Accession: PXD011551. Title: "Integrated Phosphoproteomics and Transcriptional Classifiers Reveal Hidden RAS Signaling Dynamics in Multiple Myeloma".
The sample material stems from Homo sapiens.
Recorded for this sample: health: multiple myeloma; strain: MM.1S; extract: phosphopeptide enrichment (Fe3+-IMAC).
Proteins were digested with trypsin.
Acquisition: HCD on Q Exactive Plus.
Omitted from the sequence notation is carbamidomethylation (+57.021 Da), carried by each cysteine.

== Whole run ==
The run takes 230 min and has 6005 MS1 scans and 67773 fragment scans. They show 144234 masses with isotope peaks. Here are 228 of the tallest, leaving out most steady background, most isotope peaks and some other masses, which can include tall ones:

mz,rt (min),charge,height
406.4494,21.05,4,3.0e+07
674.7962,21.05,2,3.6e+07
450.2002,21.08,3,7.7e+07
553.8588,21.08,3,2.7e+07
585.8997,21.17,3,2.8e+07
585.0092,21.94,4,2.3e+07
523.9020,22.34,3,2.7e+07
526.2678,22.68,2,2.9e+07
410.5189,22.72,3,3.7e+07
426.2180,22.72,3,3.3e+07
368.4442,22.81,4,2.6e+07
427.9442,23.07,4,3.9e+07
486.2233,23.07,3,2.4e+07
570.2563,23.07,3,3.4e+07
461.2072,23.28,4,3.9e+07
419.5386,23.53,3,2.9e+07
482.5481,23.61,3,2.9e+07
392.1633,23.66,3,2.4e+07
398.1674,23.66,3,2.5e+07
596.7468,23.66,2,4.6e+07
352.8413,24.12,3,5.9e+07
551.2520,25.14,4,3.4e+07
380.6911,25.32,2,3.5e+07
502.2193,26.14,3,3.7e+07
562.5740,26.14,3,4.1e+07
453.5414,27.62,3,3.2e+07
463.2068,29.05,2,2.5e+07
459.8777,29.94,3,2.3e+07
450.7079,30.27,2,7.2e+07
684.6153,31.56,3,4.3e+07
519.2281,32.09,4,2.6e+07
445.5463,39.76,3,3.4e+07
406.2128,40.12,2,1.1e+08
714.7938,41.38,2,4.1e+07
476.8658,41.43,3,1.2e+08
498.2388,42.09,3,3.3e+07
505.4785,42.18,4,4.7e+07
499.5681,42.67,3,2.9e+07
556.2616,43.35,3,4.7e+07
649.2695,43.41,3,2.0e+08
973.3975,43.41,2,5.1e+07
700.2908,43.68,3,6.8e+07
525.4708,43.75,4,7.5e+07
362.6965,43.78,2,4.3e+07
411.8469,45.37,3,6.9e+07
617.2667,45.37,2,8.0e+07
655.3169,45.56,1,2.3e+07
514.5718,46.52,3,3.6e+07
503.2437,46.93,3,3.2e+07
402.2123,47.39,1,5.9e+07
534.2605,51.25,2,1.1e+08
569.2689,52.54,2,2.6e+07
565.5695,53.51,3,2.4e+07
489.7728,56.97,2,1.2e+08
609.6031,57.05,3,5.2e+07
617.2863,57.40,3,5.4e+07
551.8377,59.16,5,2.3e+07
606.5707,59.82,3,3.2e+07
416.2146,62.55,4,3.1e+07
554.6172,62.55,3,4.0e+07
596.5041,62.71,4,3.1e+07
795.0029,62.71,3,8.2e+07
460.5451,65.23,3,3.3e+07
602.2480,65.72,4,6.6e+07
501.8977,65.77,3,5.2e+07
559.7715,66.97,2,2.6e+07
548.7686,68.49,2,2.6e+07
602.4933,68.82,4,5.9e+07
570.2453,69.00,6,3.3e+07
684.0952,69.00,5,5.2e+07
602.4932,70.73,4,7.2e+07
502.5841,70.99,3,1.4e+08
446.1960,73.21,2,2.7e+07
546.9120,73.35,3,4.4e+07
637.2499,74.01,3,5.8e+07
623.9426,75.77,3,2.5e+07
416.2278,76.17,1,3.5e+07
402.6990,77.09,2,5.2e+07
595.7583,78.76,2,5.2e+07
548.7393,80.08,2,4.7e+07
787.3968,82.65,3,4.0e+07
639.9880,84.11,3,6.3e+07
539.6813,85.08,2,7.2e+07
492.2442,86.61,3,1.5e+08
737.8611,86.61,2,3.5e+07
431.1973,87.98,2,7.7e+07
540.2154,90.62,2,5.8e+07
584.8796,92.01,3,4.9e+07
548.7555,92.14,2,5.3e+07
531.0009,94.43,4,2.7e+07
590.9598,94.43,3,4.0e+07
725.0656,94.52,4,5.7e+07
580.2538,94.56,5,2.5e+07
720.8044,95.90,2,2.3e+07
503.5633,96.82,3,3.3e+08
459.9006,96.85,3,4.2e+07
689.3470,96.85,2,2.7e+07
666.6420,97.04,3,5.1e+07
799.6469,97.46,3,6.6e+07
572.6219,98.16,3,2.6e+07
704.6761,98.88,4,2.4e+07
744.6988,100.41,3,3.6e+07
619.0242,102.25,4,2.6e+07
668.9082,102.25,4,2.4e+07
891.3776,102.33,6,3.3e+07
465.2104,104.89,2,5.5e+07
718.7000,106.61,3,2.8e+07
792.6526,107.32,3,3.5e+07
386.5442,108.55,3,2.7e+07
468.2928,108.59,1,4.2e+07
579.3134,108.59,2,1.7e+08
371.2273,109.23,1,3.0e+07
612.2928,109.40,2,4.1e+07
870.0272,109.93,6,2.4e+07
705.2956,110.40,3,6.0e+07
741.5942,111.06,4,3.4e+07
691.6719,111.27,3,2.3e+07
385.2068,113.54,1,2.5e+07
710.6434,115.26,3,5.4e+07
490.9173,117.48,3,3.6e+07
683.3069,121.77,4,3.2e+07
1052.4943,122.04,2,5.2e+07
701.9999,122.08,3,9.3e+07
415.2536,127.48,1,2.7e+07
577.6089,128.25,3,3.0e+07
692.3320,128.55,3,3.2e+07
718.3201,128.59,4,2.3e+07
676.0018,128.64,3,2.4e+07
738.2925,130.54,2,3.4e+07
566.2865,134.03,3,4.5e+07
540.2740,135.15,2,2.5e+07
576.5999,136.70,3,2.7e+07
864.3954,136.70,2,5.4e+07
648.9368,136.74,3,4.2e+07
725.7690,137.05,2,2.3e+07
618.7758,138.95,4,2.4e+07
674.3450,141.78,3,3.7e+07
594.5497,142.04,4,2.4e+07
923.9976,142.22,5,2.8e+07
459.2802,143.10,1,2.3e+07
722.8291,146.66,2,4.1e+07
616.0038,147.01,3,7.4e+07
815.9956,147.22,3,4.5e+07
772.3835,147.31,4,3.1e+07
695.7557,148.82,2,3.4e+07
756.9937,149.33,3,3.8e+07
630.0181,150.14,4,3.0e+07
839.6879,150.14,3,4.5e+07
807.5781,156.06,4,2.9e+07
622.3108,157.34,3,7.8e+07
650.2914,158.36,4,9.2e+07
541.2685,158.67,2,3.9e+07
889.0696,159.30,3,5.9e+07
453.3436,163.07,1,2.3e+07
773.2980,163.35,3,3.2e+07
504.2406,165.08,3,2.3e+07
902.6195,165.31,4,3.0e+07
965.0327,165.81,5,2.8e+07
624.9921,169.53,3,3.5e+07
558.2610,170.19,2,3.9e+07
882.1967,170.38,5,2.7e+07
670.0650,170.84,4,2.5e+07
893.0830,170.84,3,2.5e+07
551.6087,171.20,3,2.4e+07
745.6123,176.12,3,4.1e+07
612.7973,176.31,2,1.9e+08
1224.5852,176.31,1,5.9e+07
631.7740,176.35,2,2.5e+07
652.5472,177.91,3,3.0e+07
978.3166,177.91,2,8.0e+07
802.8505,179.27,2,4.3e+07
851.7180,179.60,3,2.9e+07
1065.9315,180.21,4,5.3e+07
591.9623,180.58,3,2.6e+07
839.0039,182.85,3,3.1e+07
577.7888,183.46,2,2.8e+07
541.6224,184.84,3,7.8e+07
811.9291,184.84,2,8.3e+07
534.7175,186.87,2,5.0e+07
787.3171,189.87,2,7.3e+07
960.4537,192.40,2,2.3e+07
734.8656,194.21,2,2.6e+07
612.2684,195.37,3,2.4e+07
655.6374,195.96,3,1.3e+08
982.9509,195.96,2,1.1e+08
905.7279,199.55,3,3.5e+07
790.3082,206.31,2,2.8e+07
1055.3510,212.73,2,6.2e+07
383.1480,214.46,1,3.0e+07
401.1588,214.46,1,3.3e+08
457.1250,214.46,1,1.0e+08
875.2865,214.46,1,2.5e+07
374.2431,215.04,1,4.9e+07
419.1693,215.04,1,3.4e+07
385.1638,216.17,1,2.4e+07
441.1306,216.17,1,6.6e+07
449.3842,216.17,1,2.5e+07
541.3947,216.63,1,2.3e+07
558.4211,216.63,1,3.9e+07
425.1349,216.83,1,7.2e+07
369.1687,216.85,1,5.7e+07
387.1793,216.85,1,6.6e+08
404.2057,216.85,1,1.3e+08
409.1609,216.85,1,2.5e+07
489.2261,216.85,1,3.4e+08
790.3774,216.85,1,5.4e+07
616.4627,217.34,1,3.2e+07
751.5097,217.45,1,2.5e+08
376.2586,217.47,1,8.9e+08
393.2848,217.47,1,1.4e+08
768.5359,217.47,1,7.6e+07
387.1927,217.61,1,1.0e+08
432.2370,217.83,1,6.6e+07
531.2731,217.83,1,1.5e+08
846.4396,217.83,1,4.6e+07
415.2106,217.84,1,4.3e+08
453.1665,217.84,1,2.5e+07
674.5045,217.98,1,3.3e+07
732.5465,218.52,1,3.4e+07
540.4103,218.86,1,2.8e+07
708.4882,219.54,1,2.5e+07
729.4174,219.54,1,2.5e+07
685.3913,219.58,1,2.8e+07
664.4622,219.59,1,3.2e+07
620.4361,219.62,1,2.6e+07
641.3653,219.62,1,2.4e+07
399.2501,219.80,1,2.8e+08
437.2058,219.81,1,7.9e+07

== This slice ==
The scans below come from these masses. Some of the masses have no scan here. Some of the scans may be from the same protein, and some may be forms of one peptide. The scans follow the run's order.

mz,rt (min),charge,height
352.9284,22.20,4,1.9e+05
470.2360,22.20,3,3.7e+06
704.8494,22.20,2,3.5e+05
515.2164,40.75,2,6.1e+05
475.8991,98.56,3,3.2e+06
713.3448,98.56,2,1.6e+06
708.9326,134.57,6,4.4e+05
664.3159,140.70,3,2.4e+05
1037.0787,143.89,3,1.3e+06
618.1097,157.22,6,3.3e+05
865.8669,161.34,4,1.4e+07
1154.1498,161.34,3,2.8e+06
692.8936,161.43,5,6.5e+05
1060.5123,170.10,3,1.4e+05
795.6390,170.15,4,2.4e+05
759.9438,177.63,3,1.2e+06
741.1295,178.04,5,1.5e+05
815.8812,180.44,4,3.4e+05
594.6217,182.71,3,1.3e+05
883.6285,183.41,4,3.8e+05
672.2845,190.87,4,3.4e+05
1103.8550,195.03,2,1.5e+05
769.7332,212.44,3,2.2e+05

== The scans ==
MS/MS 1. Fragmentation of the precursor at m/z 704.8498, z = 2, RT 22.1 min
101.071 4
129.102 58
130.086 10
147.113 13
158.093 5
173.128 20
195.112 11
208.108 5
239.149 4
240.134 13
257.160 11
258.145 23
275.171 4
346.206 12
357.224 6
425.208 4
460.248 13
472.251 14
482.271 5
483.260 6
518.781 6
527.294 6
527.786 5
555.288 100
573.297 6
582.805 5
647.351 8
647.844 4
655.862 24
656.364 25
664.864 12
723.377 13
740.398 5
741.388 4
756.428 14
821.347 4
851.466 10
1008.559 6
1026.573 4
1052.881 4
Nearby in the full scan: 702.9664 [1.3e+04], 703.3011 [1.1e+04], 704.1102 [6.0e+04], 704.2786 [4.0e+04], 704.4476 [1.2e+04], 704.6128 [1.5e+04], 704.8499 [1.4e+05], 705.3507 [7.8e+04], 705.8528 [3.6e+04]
Suggested sequence: SIRDT(ph)PAKNAQK
ID confidence: 0.99
Also possible: none found
Source protein: Nucleophosmin (NPM1, P06748)
Interpreted peaks:
- imm Q, 101.071
- y1-H2O, 129.102
- y1-NH3, 130.086
- y1, 147.113
- a2, 173.128
- y2-H2O, 257.160
- y2-NH3, 258.145
- y2, 275.171
- y3, 346.206
- b3, 357.224
- y4, 460.248
- b4, 472.251
- int. PAKNA, 482.271
- b9-H3PO4++, 483.260
- b10-H3PO4++, 518.781
- b5-H3PO4, 555.288
- b11-H3PO4++, 582.805
- p-H3PO4++, 655.862
- p-H3PO4++ 13C, 656.364
- b7-H3PO4, 723.377
- y7, 756.428
- b7, 821.347
- b8-H3PO4, 851.466

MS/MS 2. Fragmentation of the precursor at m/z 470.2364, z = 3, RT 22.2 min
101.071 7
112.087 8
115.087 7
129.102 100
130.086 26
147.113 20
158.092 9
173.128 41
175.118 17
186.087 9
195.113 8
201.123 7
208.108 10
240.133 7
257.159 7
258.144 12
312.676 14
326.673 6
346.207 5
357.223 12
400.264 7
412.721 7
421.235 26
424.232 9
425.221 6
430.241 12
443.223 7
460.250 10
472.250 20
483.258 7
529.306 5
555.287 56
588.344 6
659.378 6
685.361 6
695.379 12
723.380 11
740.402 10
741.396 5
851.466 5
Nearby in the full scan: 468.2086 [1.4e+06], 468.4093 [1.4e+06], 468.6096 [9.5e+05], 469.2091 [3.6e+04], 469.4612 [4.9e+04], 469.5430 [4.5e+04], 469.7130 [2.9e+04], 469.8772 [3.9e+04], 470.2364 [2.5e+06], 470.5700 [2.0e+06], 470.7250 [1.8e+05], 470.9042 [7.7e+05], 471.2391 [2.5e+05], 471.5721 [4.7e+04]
Same neutral mass as scan 1, at another charge and at about the same time. The peaks in common include that scan's b3, b4, y1, y3 and y4.
Suggested sequence: SIRDT(ph)PAKNAQK
ID confidence: 0.99
Also possible: none found
Source protein: Nucleophosmin (NPM1, P06748)
Interpreted peaks:
- imm Q, 101.071
- imm R-NH3, 112.087
- y1-H2O, 129.102
- y1-NH3, 130.086
- y1, 147.113
- int. NA-CO, 158.092
- a2, 173.128
- int. NA, 186.087
- b2, 201.123
- y2-H2O, 257.159
- y2-NH3, 258.144
- b6-H3PO4++, 326.673
- y3, 346.207
- b3, 357.223
- y4-NH3, 443.223
- y4, 460.250
- b4, 472.250
- b9-H3PO4++, 483.258
- b5-H3PO4, 555.287
- y5, 588.344
- y6, 659.378
- b7-H3PO4, 723.380
- b8-H3PO4, 851.466

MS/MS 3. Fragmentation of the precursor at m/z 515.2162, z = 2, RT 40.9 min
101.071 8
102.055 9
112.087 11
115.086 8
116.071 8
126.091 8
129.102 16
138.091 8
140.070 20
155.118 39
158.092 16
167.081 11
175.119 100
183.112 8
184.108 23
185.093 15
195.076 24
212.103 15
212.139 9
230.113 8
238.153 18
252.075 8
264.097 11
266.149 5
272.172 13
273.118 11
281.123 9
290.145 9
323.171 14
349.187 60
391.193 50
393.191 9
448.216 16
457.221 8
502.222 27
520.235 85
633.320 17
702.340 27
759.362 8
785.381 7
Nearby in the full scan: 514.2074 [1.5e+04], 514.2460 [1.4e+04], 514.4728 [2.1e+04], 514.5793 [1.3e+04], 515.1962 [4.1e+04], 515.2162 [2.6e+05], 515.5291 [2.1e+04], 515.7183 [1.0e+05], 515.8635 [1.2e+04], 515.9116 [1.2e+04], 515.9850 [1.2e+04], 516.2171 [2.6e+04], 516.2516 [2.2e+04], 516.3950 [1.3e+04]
Suggested sequence: QTS(ph)IETDR
ID confidence: 0.98
Also possible: none found
Source protein: Rab5 GDP/GTP exchange factor (RABGEF1, Q9UJ41)
Interpreted peaks:
- a1, 101.071
- imm E, 102.055
- imm R-NH3, 112.087
- y1-NH3, 158.092
- y1, 175.119
- b2-H2O, 212.103
- b2, 230.113
- y2-NH3, 273.118
- y2, 290.145
- y3, 391.193
- y4-H2O, 502.222
- y4, 520.235
- y5, 633.320
- y6-H3PO4, 702.340

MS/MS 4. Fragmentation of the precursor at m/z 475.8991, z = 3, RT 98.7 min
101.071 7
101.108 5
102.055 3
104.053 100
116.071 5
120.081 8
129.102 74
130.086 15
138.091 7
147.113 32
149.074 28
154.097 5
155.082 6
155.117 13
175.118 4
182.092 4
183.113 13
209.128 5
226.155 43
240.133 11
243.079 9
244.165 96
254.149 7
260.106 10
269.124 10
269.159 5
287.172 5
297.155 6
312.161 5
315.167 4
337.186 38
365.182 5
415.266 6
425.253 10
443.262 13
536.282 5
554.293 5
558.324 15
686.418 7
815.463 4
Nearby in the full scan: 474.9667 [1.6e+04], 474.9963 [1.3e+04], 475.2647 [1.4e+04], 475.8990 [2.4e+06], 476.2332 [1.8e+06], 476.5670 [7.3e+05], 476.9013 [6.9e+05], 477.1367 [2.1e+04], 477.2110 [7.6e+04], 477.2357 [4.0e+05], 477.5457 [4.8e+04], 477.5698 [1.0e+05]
Suggested sequence: MQAS(ph)IEKGGSLPK
ID confidence: 0.99
Also possible: none found
Source protein: Nucleophosmin (NPM1, P06748)
Interpreted peaks:
- imm Q, 101.071
- imm K, 101.108
- imm E, 102.055
- imm M, 104.053
- y1-H2O, 129.102
- y1-NH3, 130.086
- y1, 147.113
- y2-H2O, 226.155
- b2-NH3, 243.079
- y2, 244.165
- b2, 260.106
- int. EKG-H2O, 297.155
- int. EKG, 315.167
- y6, 558.324
- y7, 686.418
- y8, 815.463

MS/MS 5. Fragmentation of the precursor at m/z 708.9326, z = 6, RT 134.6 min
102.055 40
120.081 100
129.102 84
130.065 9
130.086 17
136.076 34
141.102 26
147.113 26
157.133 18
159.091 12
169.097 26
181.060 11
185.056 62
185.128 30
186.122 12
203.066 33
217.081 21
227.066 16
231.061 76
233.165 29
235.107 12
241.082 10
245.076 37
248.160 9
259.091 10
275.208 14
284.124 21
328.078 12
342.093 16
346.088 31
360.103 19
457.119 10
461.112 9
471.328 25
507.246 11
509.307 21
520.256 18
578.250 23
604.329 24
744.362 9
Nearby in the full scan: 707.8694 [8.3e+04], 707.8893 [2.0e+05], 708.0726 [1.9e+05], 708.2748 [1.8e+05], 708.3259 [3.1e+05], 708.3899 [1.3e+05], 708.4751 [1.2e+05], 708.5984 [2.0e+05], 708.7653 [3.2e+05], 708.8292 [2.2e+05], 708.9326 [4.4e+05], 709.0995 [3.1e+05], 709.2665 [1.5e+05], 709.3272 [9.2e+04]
Suggested sequence: LAADEDDDDDDEEDDDEDDDDDDFDDEEAEEKAPVKK with an M+2 precursor
ID confidence: 0.60
Also possible: none of these (confidence 0.40)
Source protein: Nucleophosmin (NPM1, P06748), if the peptide is right
Interpreted peaks:
- imm E, 102.055
- imm F, 120.081
- y1-H2O, 129.102
- y1-NH3, 130.086
- y1, 147.113
- a2, 157.133
- b2, 185.128
- y2, 275.208
- int. DED-H2O, 342.093
- int. DDD, 346.088
- int. DED, 360.103
- int. DDDD, 461.112
- y4, 471.328
- y13++, 744.362

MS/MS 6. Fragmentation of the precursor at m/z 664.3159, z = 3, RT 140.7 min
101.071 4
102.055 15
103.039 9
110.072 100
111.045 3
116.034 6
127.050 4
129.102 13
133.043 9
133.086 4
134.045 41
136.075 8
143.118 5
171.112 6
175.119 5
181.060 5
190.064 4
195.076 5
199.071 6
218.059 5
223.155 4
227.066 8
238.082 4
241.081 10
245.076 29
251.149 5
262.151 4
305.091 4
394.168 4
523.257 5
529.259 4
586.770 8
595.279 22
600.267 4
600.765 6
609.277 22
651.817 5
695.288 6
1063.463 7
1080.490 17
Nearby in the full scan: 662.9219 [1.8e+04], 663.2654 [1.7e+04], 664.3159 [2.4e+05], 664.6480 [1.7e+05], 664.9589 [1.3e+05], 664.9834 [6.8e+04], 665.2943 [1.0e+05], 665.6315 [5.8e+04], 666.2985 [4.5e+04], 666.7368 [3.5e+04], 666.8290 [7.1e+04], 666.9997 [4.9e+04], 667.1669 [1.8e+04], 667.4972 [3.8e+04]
Suggested sequence: CGSGPVHISGQHLVAVEED
ID confidence: 0.80
Also possible: none of these (confidence 0.20)
Source protein: Nucleophosmin (NPM1, P06748), if the peptide is right
Interpreted peaks:
- imm Q, 101.071
- imm E, 102.055
- imm H, 110.072
- y1-H2O, 116.034
- a1, 133.043
- y1, 134.045
- int. VA-CO, 143.118
- int. VA, 171.112
- a2, 190.064
- b2, 218.059
- int. HI-CO, 223.155
- y2-H2O, 245.076
- int. HI, 251.149
- b3, 305.091
- b12-H2O++, 600.267
- b12-NH3++, 600.765
- b12++, 609.277
- b7, 695.288
- b11-NH3, 1063.463
- b11, 1080.490

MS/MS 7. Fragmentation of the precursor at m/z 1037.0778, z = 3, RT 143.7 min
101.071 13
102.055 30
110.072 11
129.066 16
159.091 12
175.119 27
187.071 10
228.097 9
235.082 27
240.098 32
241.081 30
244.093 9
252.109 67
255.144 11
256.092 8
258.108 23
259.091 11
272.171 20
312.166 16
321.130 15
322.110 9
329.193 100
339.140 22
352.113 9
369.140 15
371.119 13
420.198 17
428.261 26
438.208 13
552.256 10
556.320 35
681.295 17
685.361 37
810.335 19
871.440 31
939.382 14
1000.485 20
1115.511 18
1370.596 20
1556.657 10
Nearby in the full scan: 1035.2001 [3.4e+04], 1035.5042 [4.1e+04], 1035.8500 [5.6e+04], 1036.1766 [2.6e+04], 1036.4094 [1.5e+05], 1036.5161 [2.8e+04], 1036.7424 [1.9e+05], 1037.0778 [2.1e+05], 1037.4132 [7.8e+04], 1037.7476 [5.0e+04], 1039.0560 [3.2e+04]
Suggested sequence: none found

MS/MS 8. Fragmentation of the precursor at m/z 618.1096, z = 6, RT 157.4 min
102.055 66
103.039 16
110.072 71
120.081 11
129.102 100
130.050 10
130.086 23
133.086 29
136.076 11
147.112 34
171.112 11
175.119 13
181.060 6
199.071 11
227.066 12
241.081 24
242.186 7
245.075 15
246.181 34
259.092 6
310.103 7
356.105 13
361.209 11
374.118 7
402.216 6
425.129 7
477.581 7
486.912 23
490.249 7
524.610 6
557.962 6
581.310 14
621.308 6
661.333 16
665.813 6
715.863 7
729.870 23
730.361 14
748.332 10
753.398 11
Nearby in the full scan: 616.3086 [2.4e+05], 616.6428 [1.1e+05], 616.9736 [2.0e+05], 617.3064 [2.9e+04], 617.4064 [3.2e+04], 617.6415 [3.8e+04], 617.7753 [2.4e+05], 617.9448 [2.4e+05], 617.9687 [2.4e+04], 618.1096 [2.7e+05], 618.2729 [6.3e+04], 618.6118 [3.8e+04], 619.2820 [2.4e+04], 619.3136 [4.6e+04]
Suggested sequence: LKCGSGPVHISGQHLVAVEEDAES(ph)EDEEEEDVK with an M+2 precursor
ID confidence: 0.80
Also possible: none of these (confidence 0.20)
Source protein: Nucleophosmin (NPM1, P06748), if the peptide is right
Interpreted peaks:
- imm E, 102.055
- imm H, 110.072
- y1-H2O, 129.102
- y1-NH3, 130.086
- y1, 147.112
- b2, 242.186
- y2, 246.181
- int. EED-H2O, 356.105
- y3, 361.209
- int. EED, 374.118
- b3, 402.216
- b14+++, 486.912
- y4, 490.249
- b15+++, 524.610
- b17+++, 581.310
- b13++, 661.333
- b14++, 729.870
- y6, 748.332

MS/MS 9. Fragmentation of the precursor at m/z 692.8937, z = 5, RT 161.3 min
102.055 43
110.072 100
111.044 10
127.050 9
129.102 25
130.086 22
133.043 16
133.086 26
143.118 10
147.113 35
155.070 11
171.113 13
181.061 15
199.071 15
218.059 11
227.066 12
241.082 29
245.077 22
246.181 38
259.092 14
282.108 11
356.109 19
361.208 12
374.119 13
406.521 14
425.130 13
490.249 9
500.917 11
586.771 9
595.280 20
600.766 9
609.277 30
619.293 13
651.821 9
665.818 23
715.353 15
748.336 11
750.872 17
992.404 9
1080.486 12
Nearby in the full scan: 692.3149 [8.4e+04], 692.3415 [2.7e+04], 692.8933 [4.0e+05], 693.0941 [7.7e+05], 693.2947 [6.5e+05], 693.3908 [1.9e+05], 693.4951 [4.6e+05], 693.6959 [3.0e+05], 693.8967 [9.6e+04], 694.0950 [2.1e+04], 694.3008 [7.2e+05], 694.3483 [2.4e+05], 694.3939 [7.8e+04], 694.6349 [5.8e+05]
Suggested sequence: CGSGPVHISGQHLVAVEEDAES(ph)EDEEEEDVK
ID confidence: 0.90
Also possible: none found
Source protein: Nucleophosmin (NPM1, P06748)
Interpreted peaks:
- imm E, 102.055
- imm H, 110.072
- y1-H2O, 129.102
- y1-NH3, 130.086
- a1, 133.043
- int. VA-CO, 143.118
- y1, 147.113
- int. VA, 171.113
- b2, 218.059
- int. ED-H2O, 227.066
- int. EE-H2O, 241.082
- int. ED, 245.077
- y2, 246.181
- int. EE, 259.092
- int. EED-H2O, 356.109
- y3, 361.208
- int. EED, 374.119
- b12+++, 406.521
- y4, 490.249
- b15+++, 500.917
- b12-NH3++, 600.766
- b12++, 609.277
- y5, 619.293
- b13++, 665.818
- b14++, 715.353
- y6, 748.336
- b15++, 750.872
- y8, 992.404
- b11, 1080.486

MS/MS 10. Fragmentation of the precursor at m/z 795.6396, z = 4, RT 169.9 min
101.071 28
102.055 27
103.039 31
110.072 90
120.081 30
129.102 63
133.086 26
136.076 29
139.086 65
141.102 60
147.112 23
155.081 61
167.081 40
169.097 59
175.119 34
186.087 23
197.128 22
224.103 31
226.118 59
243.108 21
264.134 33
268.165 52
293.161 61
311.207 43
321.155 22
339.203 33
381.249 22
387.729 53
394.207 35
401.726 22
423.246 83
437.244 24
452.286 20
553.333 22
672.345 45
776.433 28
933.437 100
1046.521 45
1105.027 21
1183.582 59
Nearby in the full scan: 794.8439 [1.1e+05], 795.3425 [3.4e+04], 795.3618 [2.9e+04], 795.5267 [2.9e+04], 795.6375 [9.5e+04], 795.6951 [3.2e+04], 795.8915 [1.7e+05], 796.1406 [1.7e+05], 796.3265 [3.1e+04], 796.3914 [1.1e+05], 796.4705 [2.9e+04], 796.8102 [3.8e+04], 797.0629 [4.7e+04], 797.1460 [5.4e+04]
Suggested sequence: APGLITPGS(ph)PPPAQQNQYVHISSSPQNTGR
ID confidence: 0.85
Also possible: none of these (confidence 0.15)
Source protein: Ataxin-1 (ATXN1, P54253)
Interpreted peaks:
- imm Q, 101.071
- imm H, 110.072
- imm Y, 136.076
- a2, 141.102
- int. PG, 155.081
- b2, 169.097
- y1, 175.119
- b3, 226.118
- int. QN, 243.108
- int. PGL, 268.165
- a4, 311.207
- b4, 339.203
- int. PGLI, 381.249
- int. PPAQ, 394.207
- b5, 452.286
- b6, 553.333
- y6, 672.345
- b9-H3PO4, 776.433
- y9, 933.437
- y10, 1046.521
- y11, 1183.582

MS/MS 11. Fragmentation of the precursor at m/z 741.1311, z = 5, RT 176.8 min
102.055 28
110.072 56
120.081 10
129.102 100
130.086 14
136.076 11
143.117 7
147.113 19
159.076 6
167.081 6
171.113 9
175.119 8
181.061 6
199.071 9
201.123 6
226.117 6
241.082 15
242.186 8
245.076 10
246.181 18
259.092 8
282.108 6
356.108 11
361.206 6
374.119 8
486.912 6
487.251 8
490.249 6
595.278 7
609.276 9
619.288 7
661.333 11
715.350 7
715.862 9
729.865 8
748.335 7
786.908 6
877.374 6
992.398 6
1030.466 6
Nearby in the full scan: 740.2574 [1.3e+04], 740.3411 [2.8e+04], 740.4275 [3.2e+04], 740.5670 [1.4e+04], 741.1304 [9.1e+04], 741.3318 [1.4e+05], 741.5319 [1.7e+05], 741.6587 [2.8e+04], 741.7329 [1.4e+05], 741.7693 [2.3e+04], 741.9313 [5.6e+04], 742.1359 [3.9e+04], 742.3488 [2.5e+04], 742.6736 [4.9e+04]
Compared with scan 9, this peptide measures about 241.19 Da heavier. Recurring here: scan 9's y1, y2, y3, y4, y5, y6 and y8. Shifted by that mass, divided by the ion's charge: that scan's b12++ to 729.865 (b14++ here), b12+++ to 486.912 (b14+++ here).
Suggested sequence: LKCGSGPVHISGQHLVAVEEDAES(ph)EDEEEEDVK
ID confidence: 0.80
Also possible: LKCGS(ph)GPVHISGQHLVAVEEDAESEDEEEEDVK (confidence 0.05); none of these (confidence 0.15)
The doubt is over which residue is modified.
Source protein: Nucleophosmin (NPM1, P06748)
Interpreted peaks (best match):
- imm E, 102.055
- imm H, 110.072
- y1-H2O, 129.102
- y1-NH3, 130.086
- y1, 147.113
- b2, 242.186
- y2, 246.181
- int. EED-H2O, 356.108
- y3, 361.206
- int. EED, 374.119
- b14+++, 486.912
- b14+++ 13C, 487.251
- y4, 490.249
- y5, 619.288
- b13++, 661.333
- b14++, 729.865
- y6, 748.335
- y7, 877.374
- y8, 992.398

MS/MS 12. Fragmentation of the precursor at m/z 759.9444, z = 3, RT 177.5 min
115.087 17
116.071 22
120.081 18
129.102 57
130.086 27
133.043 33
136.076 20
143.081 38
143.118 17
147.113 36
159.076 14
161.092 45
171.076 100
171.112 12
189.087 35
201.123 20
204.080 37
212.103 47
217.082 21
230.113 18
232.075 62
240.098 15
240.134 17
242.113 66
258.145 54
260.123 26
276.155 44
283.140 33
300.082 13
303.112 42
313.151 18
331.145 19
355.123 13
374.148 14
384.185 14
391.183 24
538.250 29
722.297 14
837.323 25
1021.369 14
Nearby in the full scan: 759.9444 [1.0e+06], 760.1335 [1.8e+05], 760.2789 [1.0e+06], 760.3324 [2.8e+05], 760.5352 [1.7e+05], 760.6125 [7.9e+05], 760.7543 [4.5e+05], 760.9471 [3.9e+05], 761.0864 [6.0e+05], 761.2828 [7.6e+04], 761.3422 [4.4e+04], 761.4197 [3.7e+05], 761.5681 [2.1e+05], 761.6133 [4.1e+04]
Suggested sequence: TSAAACAVTDLS(ph)DDS(ph)DFDEK
ID confidence: 0.80
Also possible: TSAAACAVT(ph)DLSDDS(ph)DFDEK (confidence 0.10)
The doubt is over which residue is modified.
Source protein: Something about silencing protein 10 (UTP3, Q9NQZ2)
Interpreted peaks (best match):
- int. AA-CO, 115.087
- imm F, 120.081
- y1-H2O, 129.102
- y1-NH3, 130.086
- imm C(cam), 133.043
- int. AA, 143.081
- int. AV-CO, 143.118
- y1, 147.113
- int. SA, 159.076
- a2, 161.092
- b2-H2O, 171.076
- int. AV, 171.112
- b2, 189.087
- int. VT, 201.123
- int. AC-CO, 204.080
- int. SAA-H2O, 212.103
- int. TD, 217.082
- int. SAA, 230.113
- int. AC, 232.075
- b3-H2O, 242.113
- y2-H2O, 258.145
- b3, 260.123
- y2, 276.155
- int. AAC, 303.112
- b4-H2O, 313.151
- int. CAV, 331.145
- int. AAAC, 374.148
- b5-H2O, 384.185
- y3, 391.183
- y4, 538.250
- y6-H3PO4, 722.297
- y7-H3PO4, 837.323

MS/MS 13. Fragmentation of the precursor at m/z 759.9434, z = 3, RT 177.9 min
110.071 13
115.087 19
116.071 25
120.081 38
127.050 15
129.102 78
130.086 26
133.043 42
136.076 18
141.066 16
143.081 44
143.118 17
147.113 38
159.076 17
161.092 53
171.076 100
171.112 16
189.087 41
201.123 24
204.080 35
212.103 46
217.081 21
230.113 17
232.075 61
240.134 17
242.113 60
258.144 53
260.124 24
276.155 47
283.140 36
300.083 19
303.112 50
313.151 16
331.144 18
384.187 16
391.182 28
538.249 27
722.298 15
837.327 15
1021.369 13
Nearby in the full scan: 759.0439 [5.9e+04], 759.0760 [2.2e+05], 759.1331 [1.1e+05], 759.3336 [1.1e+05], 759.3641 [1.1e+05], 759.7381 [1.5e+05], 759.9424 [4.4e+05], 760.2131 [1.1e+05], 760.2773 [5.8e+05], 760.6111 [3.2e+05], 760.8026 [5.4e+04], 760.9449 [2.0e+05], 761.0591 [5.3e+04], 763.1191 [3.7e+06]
Suggested sequence: TSAAACAVTDLS(ph)DDS(ph)DFDEK
ID confidence: 0.75
Also possible: TSAAACAVT(ph)DLSDDS(ph)DFDEK (confidence 0.10)
The doubt is over which residue is modified.
Source protein: Something about silencing protein 10 (UTP3, Q9NQZ2)
Interpreted peaks (best match):
- int. AA-CO, 115.087
- imm F, 120.081
- y1-H2O, 129.102
- y1-NH3, 130.086
- imm C(cam), 133.043
- int. SA-H2O, 141.066
- int. AA, 143.081
- int. AV-CO, 143.118
- y1, 147.113
- int. SA, 159.076
- a2, 161.092
- b2-H2O, 171.076
- int. AV, 171.112
- b2, 189.087
- int. VT, 201.123
- int. AC-CO, 204.080
- int. SAA-H2O, 212.103
- int. TD, 217.081
- int. SAA, 230.113
- int. AC, 232.075
- b3-H2O, 242.113
- y2-H2O, 258.144
- b3, 260.124
- y2, 276.155
- int. AAC, 303.112
- b4-H2O, 313.151
- int. CAV, 331.144
- b5-H2O, 384.187
- y3, 391.182
- y4, 538.249
- y6-H3PO4, 722.298
- y7-H3PO4, 837.327

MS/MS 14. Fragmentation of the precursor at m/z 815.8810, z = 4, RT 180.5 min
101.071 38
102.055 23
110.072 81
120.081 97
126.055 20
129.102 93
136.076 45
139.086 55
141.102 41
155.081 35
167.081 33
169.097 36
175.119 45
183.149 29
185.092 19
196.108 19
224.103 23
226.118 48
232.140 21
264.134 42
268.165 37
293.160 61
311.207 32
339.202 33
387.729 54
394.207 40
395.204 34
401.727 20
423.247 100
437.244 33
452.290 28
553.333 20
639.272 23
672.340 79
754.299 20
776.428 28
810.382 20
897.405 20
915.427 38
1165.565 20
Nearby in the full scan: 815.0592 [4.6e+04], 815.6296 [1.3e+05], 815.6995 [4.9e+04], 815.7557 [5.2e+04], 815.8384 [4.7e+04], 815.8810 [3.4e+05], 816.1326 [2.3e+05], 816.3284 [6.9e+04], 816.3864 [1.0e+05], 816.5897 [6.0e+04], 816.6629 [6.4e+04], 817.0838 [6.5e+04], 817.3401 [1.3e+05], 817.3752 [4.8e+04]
Suggested sequence: APGLITPGS(ph)PPPAQQNQYVHISSS(ph)PQNTGR with an M+1 precursor
ID confidence: 0.40
Also possible: APGLITPGS(ph)PPPAQQNQYVHISS(ph)SPQNTGR with an M+1 precursor (confidence 0.20); APGLITPGS(ph)PPPAQQNQYVHIS(ph)SSPQNTGR with an M+1 precursor (confidence 0.15); APGLITPGSPPPAQQNQY(ph)VHISSS(ph)PQNTGR with an M+1 precursor (confidence 0.05); none of these (confidence 0.20)
The doubt is over which residue is modified.
Source protein: Ataxin-1 (ATXN1, P54253), if the peptide is right
Interpreted peaks (best match):
- imm Q, 101.071
- imm H, 110.072
- imm Y, 136.076
- a2, 141.102
- b2, 169.097
- y1, 175.119
- b3, 226.118
- y2, 232.140
- int. PGL, 268.165
- a4, 311.207
- b4, 339.202
- int. PPAQ, 394.207
- b5, 452.290
- b6, 553.333
- y6, 672.340
- b9-H3PO4, 776.428
- y9-H3PO4, 915.427
- b12, 1165.565

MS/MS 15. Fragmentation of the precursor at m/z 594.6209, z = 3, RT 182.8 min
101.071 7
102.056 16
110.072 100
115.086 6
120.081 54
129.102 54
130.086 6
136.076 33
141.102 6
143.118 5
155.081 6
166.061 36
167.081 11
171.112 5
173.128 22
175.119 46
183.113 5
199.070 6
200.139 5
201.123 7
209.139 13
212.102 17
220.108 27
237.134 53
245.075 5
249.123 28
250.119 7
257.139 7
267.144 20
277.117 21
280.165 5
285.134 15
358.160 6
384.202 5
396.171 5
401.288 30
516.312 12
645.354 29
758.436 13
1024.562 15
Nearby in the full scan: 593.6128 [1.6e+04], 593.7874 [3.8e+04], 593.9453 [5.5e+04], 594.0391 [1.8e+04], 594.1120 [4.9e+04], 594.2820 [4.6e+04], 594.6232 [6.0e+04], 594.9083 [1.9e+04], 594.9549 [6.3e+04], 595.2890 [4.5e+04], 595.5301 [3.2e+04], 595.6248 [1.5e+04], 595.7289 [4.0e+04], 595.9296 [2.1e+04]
Suggested sequence: VHFEESS(ph)KLEDLLR
ID confidence: 0.55
Also possible: VHFEES(ph)SKLEDLLR (confidence 0.45)
The doubt is over which residue is modified.
Source protein: X-ray repair cross-complementing protein 6 (XRCC6, P12956)
Interpreted peaks (best match):
- imm E, 102.056
- imm H, 110.072
- imm F, 120.081
- y1, 175.119
- a2, 209.139
- b2, 237.134
- int. ED, 245.075
- int. FE-CO, 249.123
- int. HF-CO, 257.139
- int. FE, 277.117
- int. HF, 285.134
- int. LED, 358.160
- b3, 384.202
- y3, 401.288
- y4, 516.312
- y5, 645.354
- y6, 758.436

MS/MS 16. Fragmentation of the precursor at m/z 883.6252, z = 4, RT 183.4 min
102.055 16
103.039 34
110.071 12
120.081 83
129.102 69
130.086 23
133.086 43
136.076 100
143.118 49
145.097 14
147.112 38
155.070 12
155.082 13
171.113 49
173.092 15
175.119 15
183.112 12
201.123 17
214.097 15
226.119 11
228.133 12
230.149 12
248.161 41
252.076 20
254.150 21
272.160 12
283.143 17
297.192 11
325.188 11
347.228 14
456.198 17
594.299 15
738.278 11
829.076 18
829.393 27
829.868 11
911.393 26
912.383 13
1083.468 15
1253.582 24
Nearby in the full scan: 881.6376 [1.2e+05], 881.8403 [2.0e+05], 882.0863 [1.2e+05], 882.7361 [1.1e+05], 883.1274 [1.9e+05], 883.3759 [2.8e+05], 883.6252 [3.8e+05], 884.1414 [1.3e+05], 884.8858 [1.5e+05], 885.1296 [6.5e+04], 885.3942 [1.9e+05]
Suggested sequence: VATAPTRYYDDIYFDS(ph)DS(ph)EDEDRAVQVTK with an M+2 precursor
ID confidence: 0.25
Also possible: VATAPTRYYDDIY(ph)FDS(ph)DSEDEDRAVQVTK with an M+2 precursor (confidence 0.15); VATAPTRYYDDIY(ph)FDSDS(ph)EDEDRAVQVTK with an M+2 precursor (confidence 0.10); none of these (confidence 0.50)
The doubt is over which residue is modified.
Source protein: E2F-associated phosphoprotein (EAPP, Q56P03), if the peptide is right
Interpreted peaks (best match):
- imm E, 102.055
- imm F, 120.081
- y1-H2O, 129.102
- y1-NH3, 130.086
- imm Y, 136.076
- a2, 143.118
- int. AT-CO, 145.097
- y1, 147.112
- int. AT-H2O, 155.082
- b2, 171.113
- int. AT, 173.092
- int. VT-H2O, 183.112
- int. VT, 201.123
- int. VQ, 228.133
- y2-H2O, 230.149
- y2, 248.161
- b3-H2O, 254.150
- b3, 272.160
- b4-H2O, 325.188
- y3, 347.228
- b11, 1253.582

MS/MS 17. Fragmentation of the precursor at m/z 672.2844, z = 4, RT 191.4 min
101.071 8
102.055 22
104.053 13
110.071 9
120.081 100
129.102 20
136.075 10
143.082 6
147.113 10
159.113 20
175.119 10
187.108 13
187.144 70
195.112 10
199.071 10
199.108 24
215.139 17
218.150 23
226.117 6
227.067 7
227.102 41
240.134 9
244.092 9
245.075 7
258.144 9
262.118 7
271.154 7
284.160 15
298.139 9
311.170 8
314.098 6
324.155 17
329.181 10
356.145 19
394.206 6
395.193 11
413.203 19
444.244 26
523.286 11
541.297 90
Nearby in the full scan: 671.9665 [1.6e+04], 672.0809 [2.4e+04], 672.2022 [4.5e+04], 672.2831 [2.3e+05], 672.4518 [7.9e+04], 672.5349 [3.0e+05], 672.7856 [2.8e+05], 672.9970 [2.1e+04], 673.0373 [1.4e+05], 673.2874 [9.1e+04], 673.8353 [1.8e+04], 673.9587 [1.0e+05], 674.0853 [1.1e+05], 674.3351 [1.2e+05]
Suggested sequence: TLS(ph)VAAAFNEDEDSEPEEMPPEAK
ID confidence: 0.65
Also possible: TLSVAAAFNEDEDS(ph)EPEEMPPEAK (confidence 0.25)
The doubt is over which residue is modified.
Source protein: PEST proteolytic signal-containing nuclear protein (PCNP, Q8WW12)
Interpreted peaks (best match):
- imm E, 102.055
- imm M, 104.053
- imm F, 120.081
- y1-H2O, 129.102
- int. AA, 143.082
- y1, 147.113
- a2, 187.144
- int. PP, 195.112
- int. EP-CO, 199.108
- b2, 215.139
- y2, 218.150
- int. ED-H2O, 227.067
- int. EP, 227.102
- int. NE, 244.092
- int. ED, 245.075
- int. FN, 262.118
- y5++, 271.154
- b3-H3PO4, 284.160
- int. PEA, 298.139
- int. PPE, 324.155
- y3-H2O, 329.181
- int. EPE, 356.145
- int. PPEA, 395.193
- y4, 444.244
- y5-H2O, 523.286
- y5, 541.297

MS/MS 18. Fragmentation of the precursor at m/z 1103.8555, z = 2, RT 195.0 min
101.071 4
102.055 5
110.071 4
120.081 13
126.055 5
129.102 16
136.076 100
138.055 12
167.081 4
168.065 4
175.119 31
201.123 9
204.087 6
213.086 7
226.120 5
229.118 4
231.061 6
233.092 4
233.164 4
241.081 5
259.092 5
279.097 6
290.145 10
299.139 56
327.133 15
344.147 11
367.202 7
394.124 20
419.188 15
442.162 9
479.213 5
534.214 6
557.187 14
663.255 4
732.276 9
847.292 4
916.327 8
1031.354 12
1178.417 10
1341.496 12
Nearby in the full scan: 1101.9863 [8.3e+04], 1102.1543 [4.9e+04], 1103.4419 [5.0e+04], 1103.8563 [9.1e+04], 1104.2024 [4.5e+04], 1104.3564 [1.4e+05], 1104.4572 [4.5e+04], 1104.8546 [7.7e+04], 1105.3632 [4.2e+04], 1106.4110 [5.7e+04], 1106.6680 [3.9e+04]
Suggested sequence: YYDDIYFDS(ph)DS(ph)EDEDR
ID confidence: 0.60
Also possible: YYDDIY(ph)FDSDS(ph)EDEDR (confidence 0.35)
The doubt is over which residue is modified.
Source protein: E2F-associated phosphoprotein (EAPP, Q56P03)
Interpreted peaks (best match):
- imm E, 102.055
- imm F, 120.081
- imm Y, 136.076
- y1, 175.119
- int. DI-CO, 201.123
- int. DI, 229.118
- int. DD, 231.061
- int. YD, 279.097
- y2, 290.145
- a2, 299.139
- b2, 327.133
- int. DDI, 344.147
- int. YDD, 394.124
- y3, 419.188
- b3, 442.162
- y4, 534.214
- b4, 557.187
- y5, 663.255
- y6-H3PO4, 732.276

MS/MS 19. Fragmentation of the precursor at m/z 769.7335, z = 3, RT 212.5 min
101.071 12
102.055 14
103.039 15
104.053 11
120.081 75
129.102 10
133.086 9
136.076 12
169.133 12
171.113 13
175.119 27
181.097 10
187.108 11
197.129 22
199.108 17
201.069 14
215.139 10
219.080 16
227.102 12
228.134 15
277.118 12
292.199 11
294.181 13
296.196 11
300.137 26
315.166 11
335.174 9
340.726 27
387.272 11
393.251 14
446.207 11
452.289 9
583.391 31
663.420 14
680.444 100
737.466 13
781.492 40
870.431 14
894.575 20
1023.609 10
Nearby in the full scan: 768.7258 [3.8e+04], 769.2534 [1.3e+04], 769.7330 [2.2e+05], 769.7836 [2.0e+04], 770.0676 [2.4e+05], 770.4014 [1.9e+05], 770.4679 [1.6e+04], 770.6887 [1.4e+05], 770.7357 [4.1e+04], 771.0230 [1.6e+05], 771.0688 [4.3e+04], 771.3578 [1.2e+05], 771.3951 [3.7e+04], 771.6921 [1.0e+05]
Suggested sequence: MSVQPTVS(ph)LGGFEITPPVVLR
ID confidence: 0.65
Also possible: MSVQPT(ph)VSLGGFEITPPVVLR (confidence 0.25)
The doubt is over which residue is modified.
Source protein: Nucleophosmin (NPM1, P06748)
Interpreted peaks (best match):
- imm Q, 101.071
- imm E, 102.055
- imm M, 104.053
- imm F, 120.081
- int. PV-CO, 169.133
- int. LG, 171.113
- y1, 175.119
- int. PT-H2O, 181.097
- int. SV, 187.108
- int. PV, 197.129
- int. PT, 199.108
- b2-H2O, 201.069
- int. IT, 215.139
- b2, 219.080
- int. VQ, 228.134
- int. FE, 277.118
- y5++, 292.199
- int. PPV, 294.181
- int. PVV, 296.196
- b3-H2O, 300.137
- int. SVQ, 315.166
- y6++, 340.726
- y3, 387.272
- int. PPVV, 393.251
- b4, 446.207
- y5, 583.391
- y6-NH3, 663.420
- y6, 680.444
- y7, 781.492
- y8, 894.575
- y9, 1023.609

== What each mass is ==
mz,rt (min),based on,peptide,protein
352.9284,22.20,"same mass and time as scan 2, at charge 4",SIRDT(ph)PAKNAQK,NPM1
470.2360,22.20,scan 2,SIRDT(ph)PAKNAQK,NPM1
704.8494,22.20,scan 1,SIRDT(ph)PAKNAQK,NPM1
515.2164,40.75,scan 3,QTS(ph)IETDR,RABGEF1
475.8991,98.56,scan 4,MQAS(ph)IEKGGSLPK,NPM1
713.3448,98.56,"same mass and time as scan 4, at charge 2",MQAS(ph)IEKGGSLPK,NPM1
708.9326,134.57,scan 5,LAADEDDDDDDEEDDDEDDDDDDFDDEEAEEKAPVKK with an M+2 precursor (uncertain),"NPM1, if the peptide is right"
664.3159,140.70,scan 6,CGSGPVHISGQHLVAVEED (uncertain),"NPM1, if the peptide is right"
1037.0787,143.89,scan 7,no label,-
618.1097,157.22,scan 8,LKCGSGPVHISGQHLVAVEEDAES(ph)EDEEEEDVK with an M+2 precursor (uncertain),"NPM1, if the peptide is right"
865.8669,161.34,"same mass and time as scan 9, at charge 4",CGSGPVHISGQHLVAVEEDAES(ph)EDEEEEDVK,NPM1
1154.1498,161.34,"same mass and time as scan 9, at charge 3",CGSGPVHISGQHLVAVEEDAES(ph)EDEEEEDVK,NPM1
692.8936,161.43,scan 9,CGSGPVHISGQHLVAVEEDAES(ph)EDEEEEDVK,NPM1
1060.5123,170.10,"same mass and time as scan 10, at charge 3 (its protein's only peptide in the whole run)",APGLITPGS(ph)PPPAQQNQYVHISSSPQNTGR,ATXN1 (rests on one peptide)
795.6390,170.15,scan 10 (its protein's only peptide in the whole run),APGLITPGS(ph)PPPAQQNQYVHISSSPQNTGR,ATXN1 (rests on one peptide)
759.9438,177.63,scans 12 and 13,TSAAACAVTDLS(ph)DDS(ph)DFDEK (site uncertain),UTP3
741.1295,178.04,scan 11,LKCGSGPVHISGQHLVAVEEDAES(ph)EDEEEEDVK (site uncertain),NPM1
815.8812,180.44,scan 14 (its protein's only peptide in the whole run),APGLITPGS(ph)PPPAQQNQYVHISSS(ph)PQNTGR with an M+1 precursor (only a guess),"ATXN1, if the peptide is right (rests on one peptide)"
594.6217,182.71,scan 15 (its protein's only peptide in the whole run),VHFEESS(ph)KLEDLLR (site uncertain),XRCC6 (rests on one peptide)
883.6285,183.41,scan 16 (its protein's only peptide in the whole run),VATAPTRYYDDIYFDS(ph)DS(ph)EDEDRAVQVTK with an M+2 precursor (only a guess),"EAPP, if the peptide is right (rests on one peptide)"
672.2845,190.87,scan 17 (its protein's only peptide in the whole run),TLS(ph)VAAAFNEDEDSEPEEMPPEAK (site uncertain),PCNP (rests on one peptide)
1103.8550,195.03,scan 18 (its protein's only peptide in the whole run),YYDDIYFDS(ph)DS(ph)EDEDR (site uncertain),EAPP (rests on one peptide)
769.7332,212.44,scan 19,MSVQPTVS(ph)LGGFEITPPVVLR (site uncertain),NPM1

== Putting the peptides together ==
- Scans 1, 2, 4, 9, 11 and 19: 5 peptides of Nucleophosmin (NPM1, P06748). These scans cover residues 81-134, 195-206 and 251-263 of its 294 residues. Scans 5, 6 and 8 may belong here too.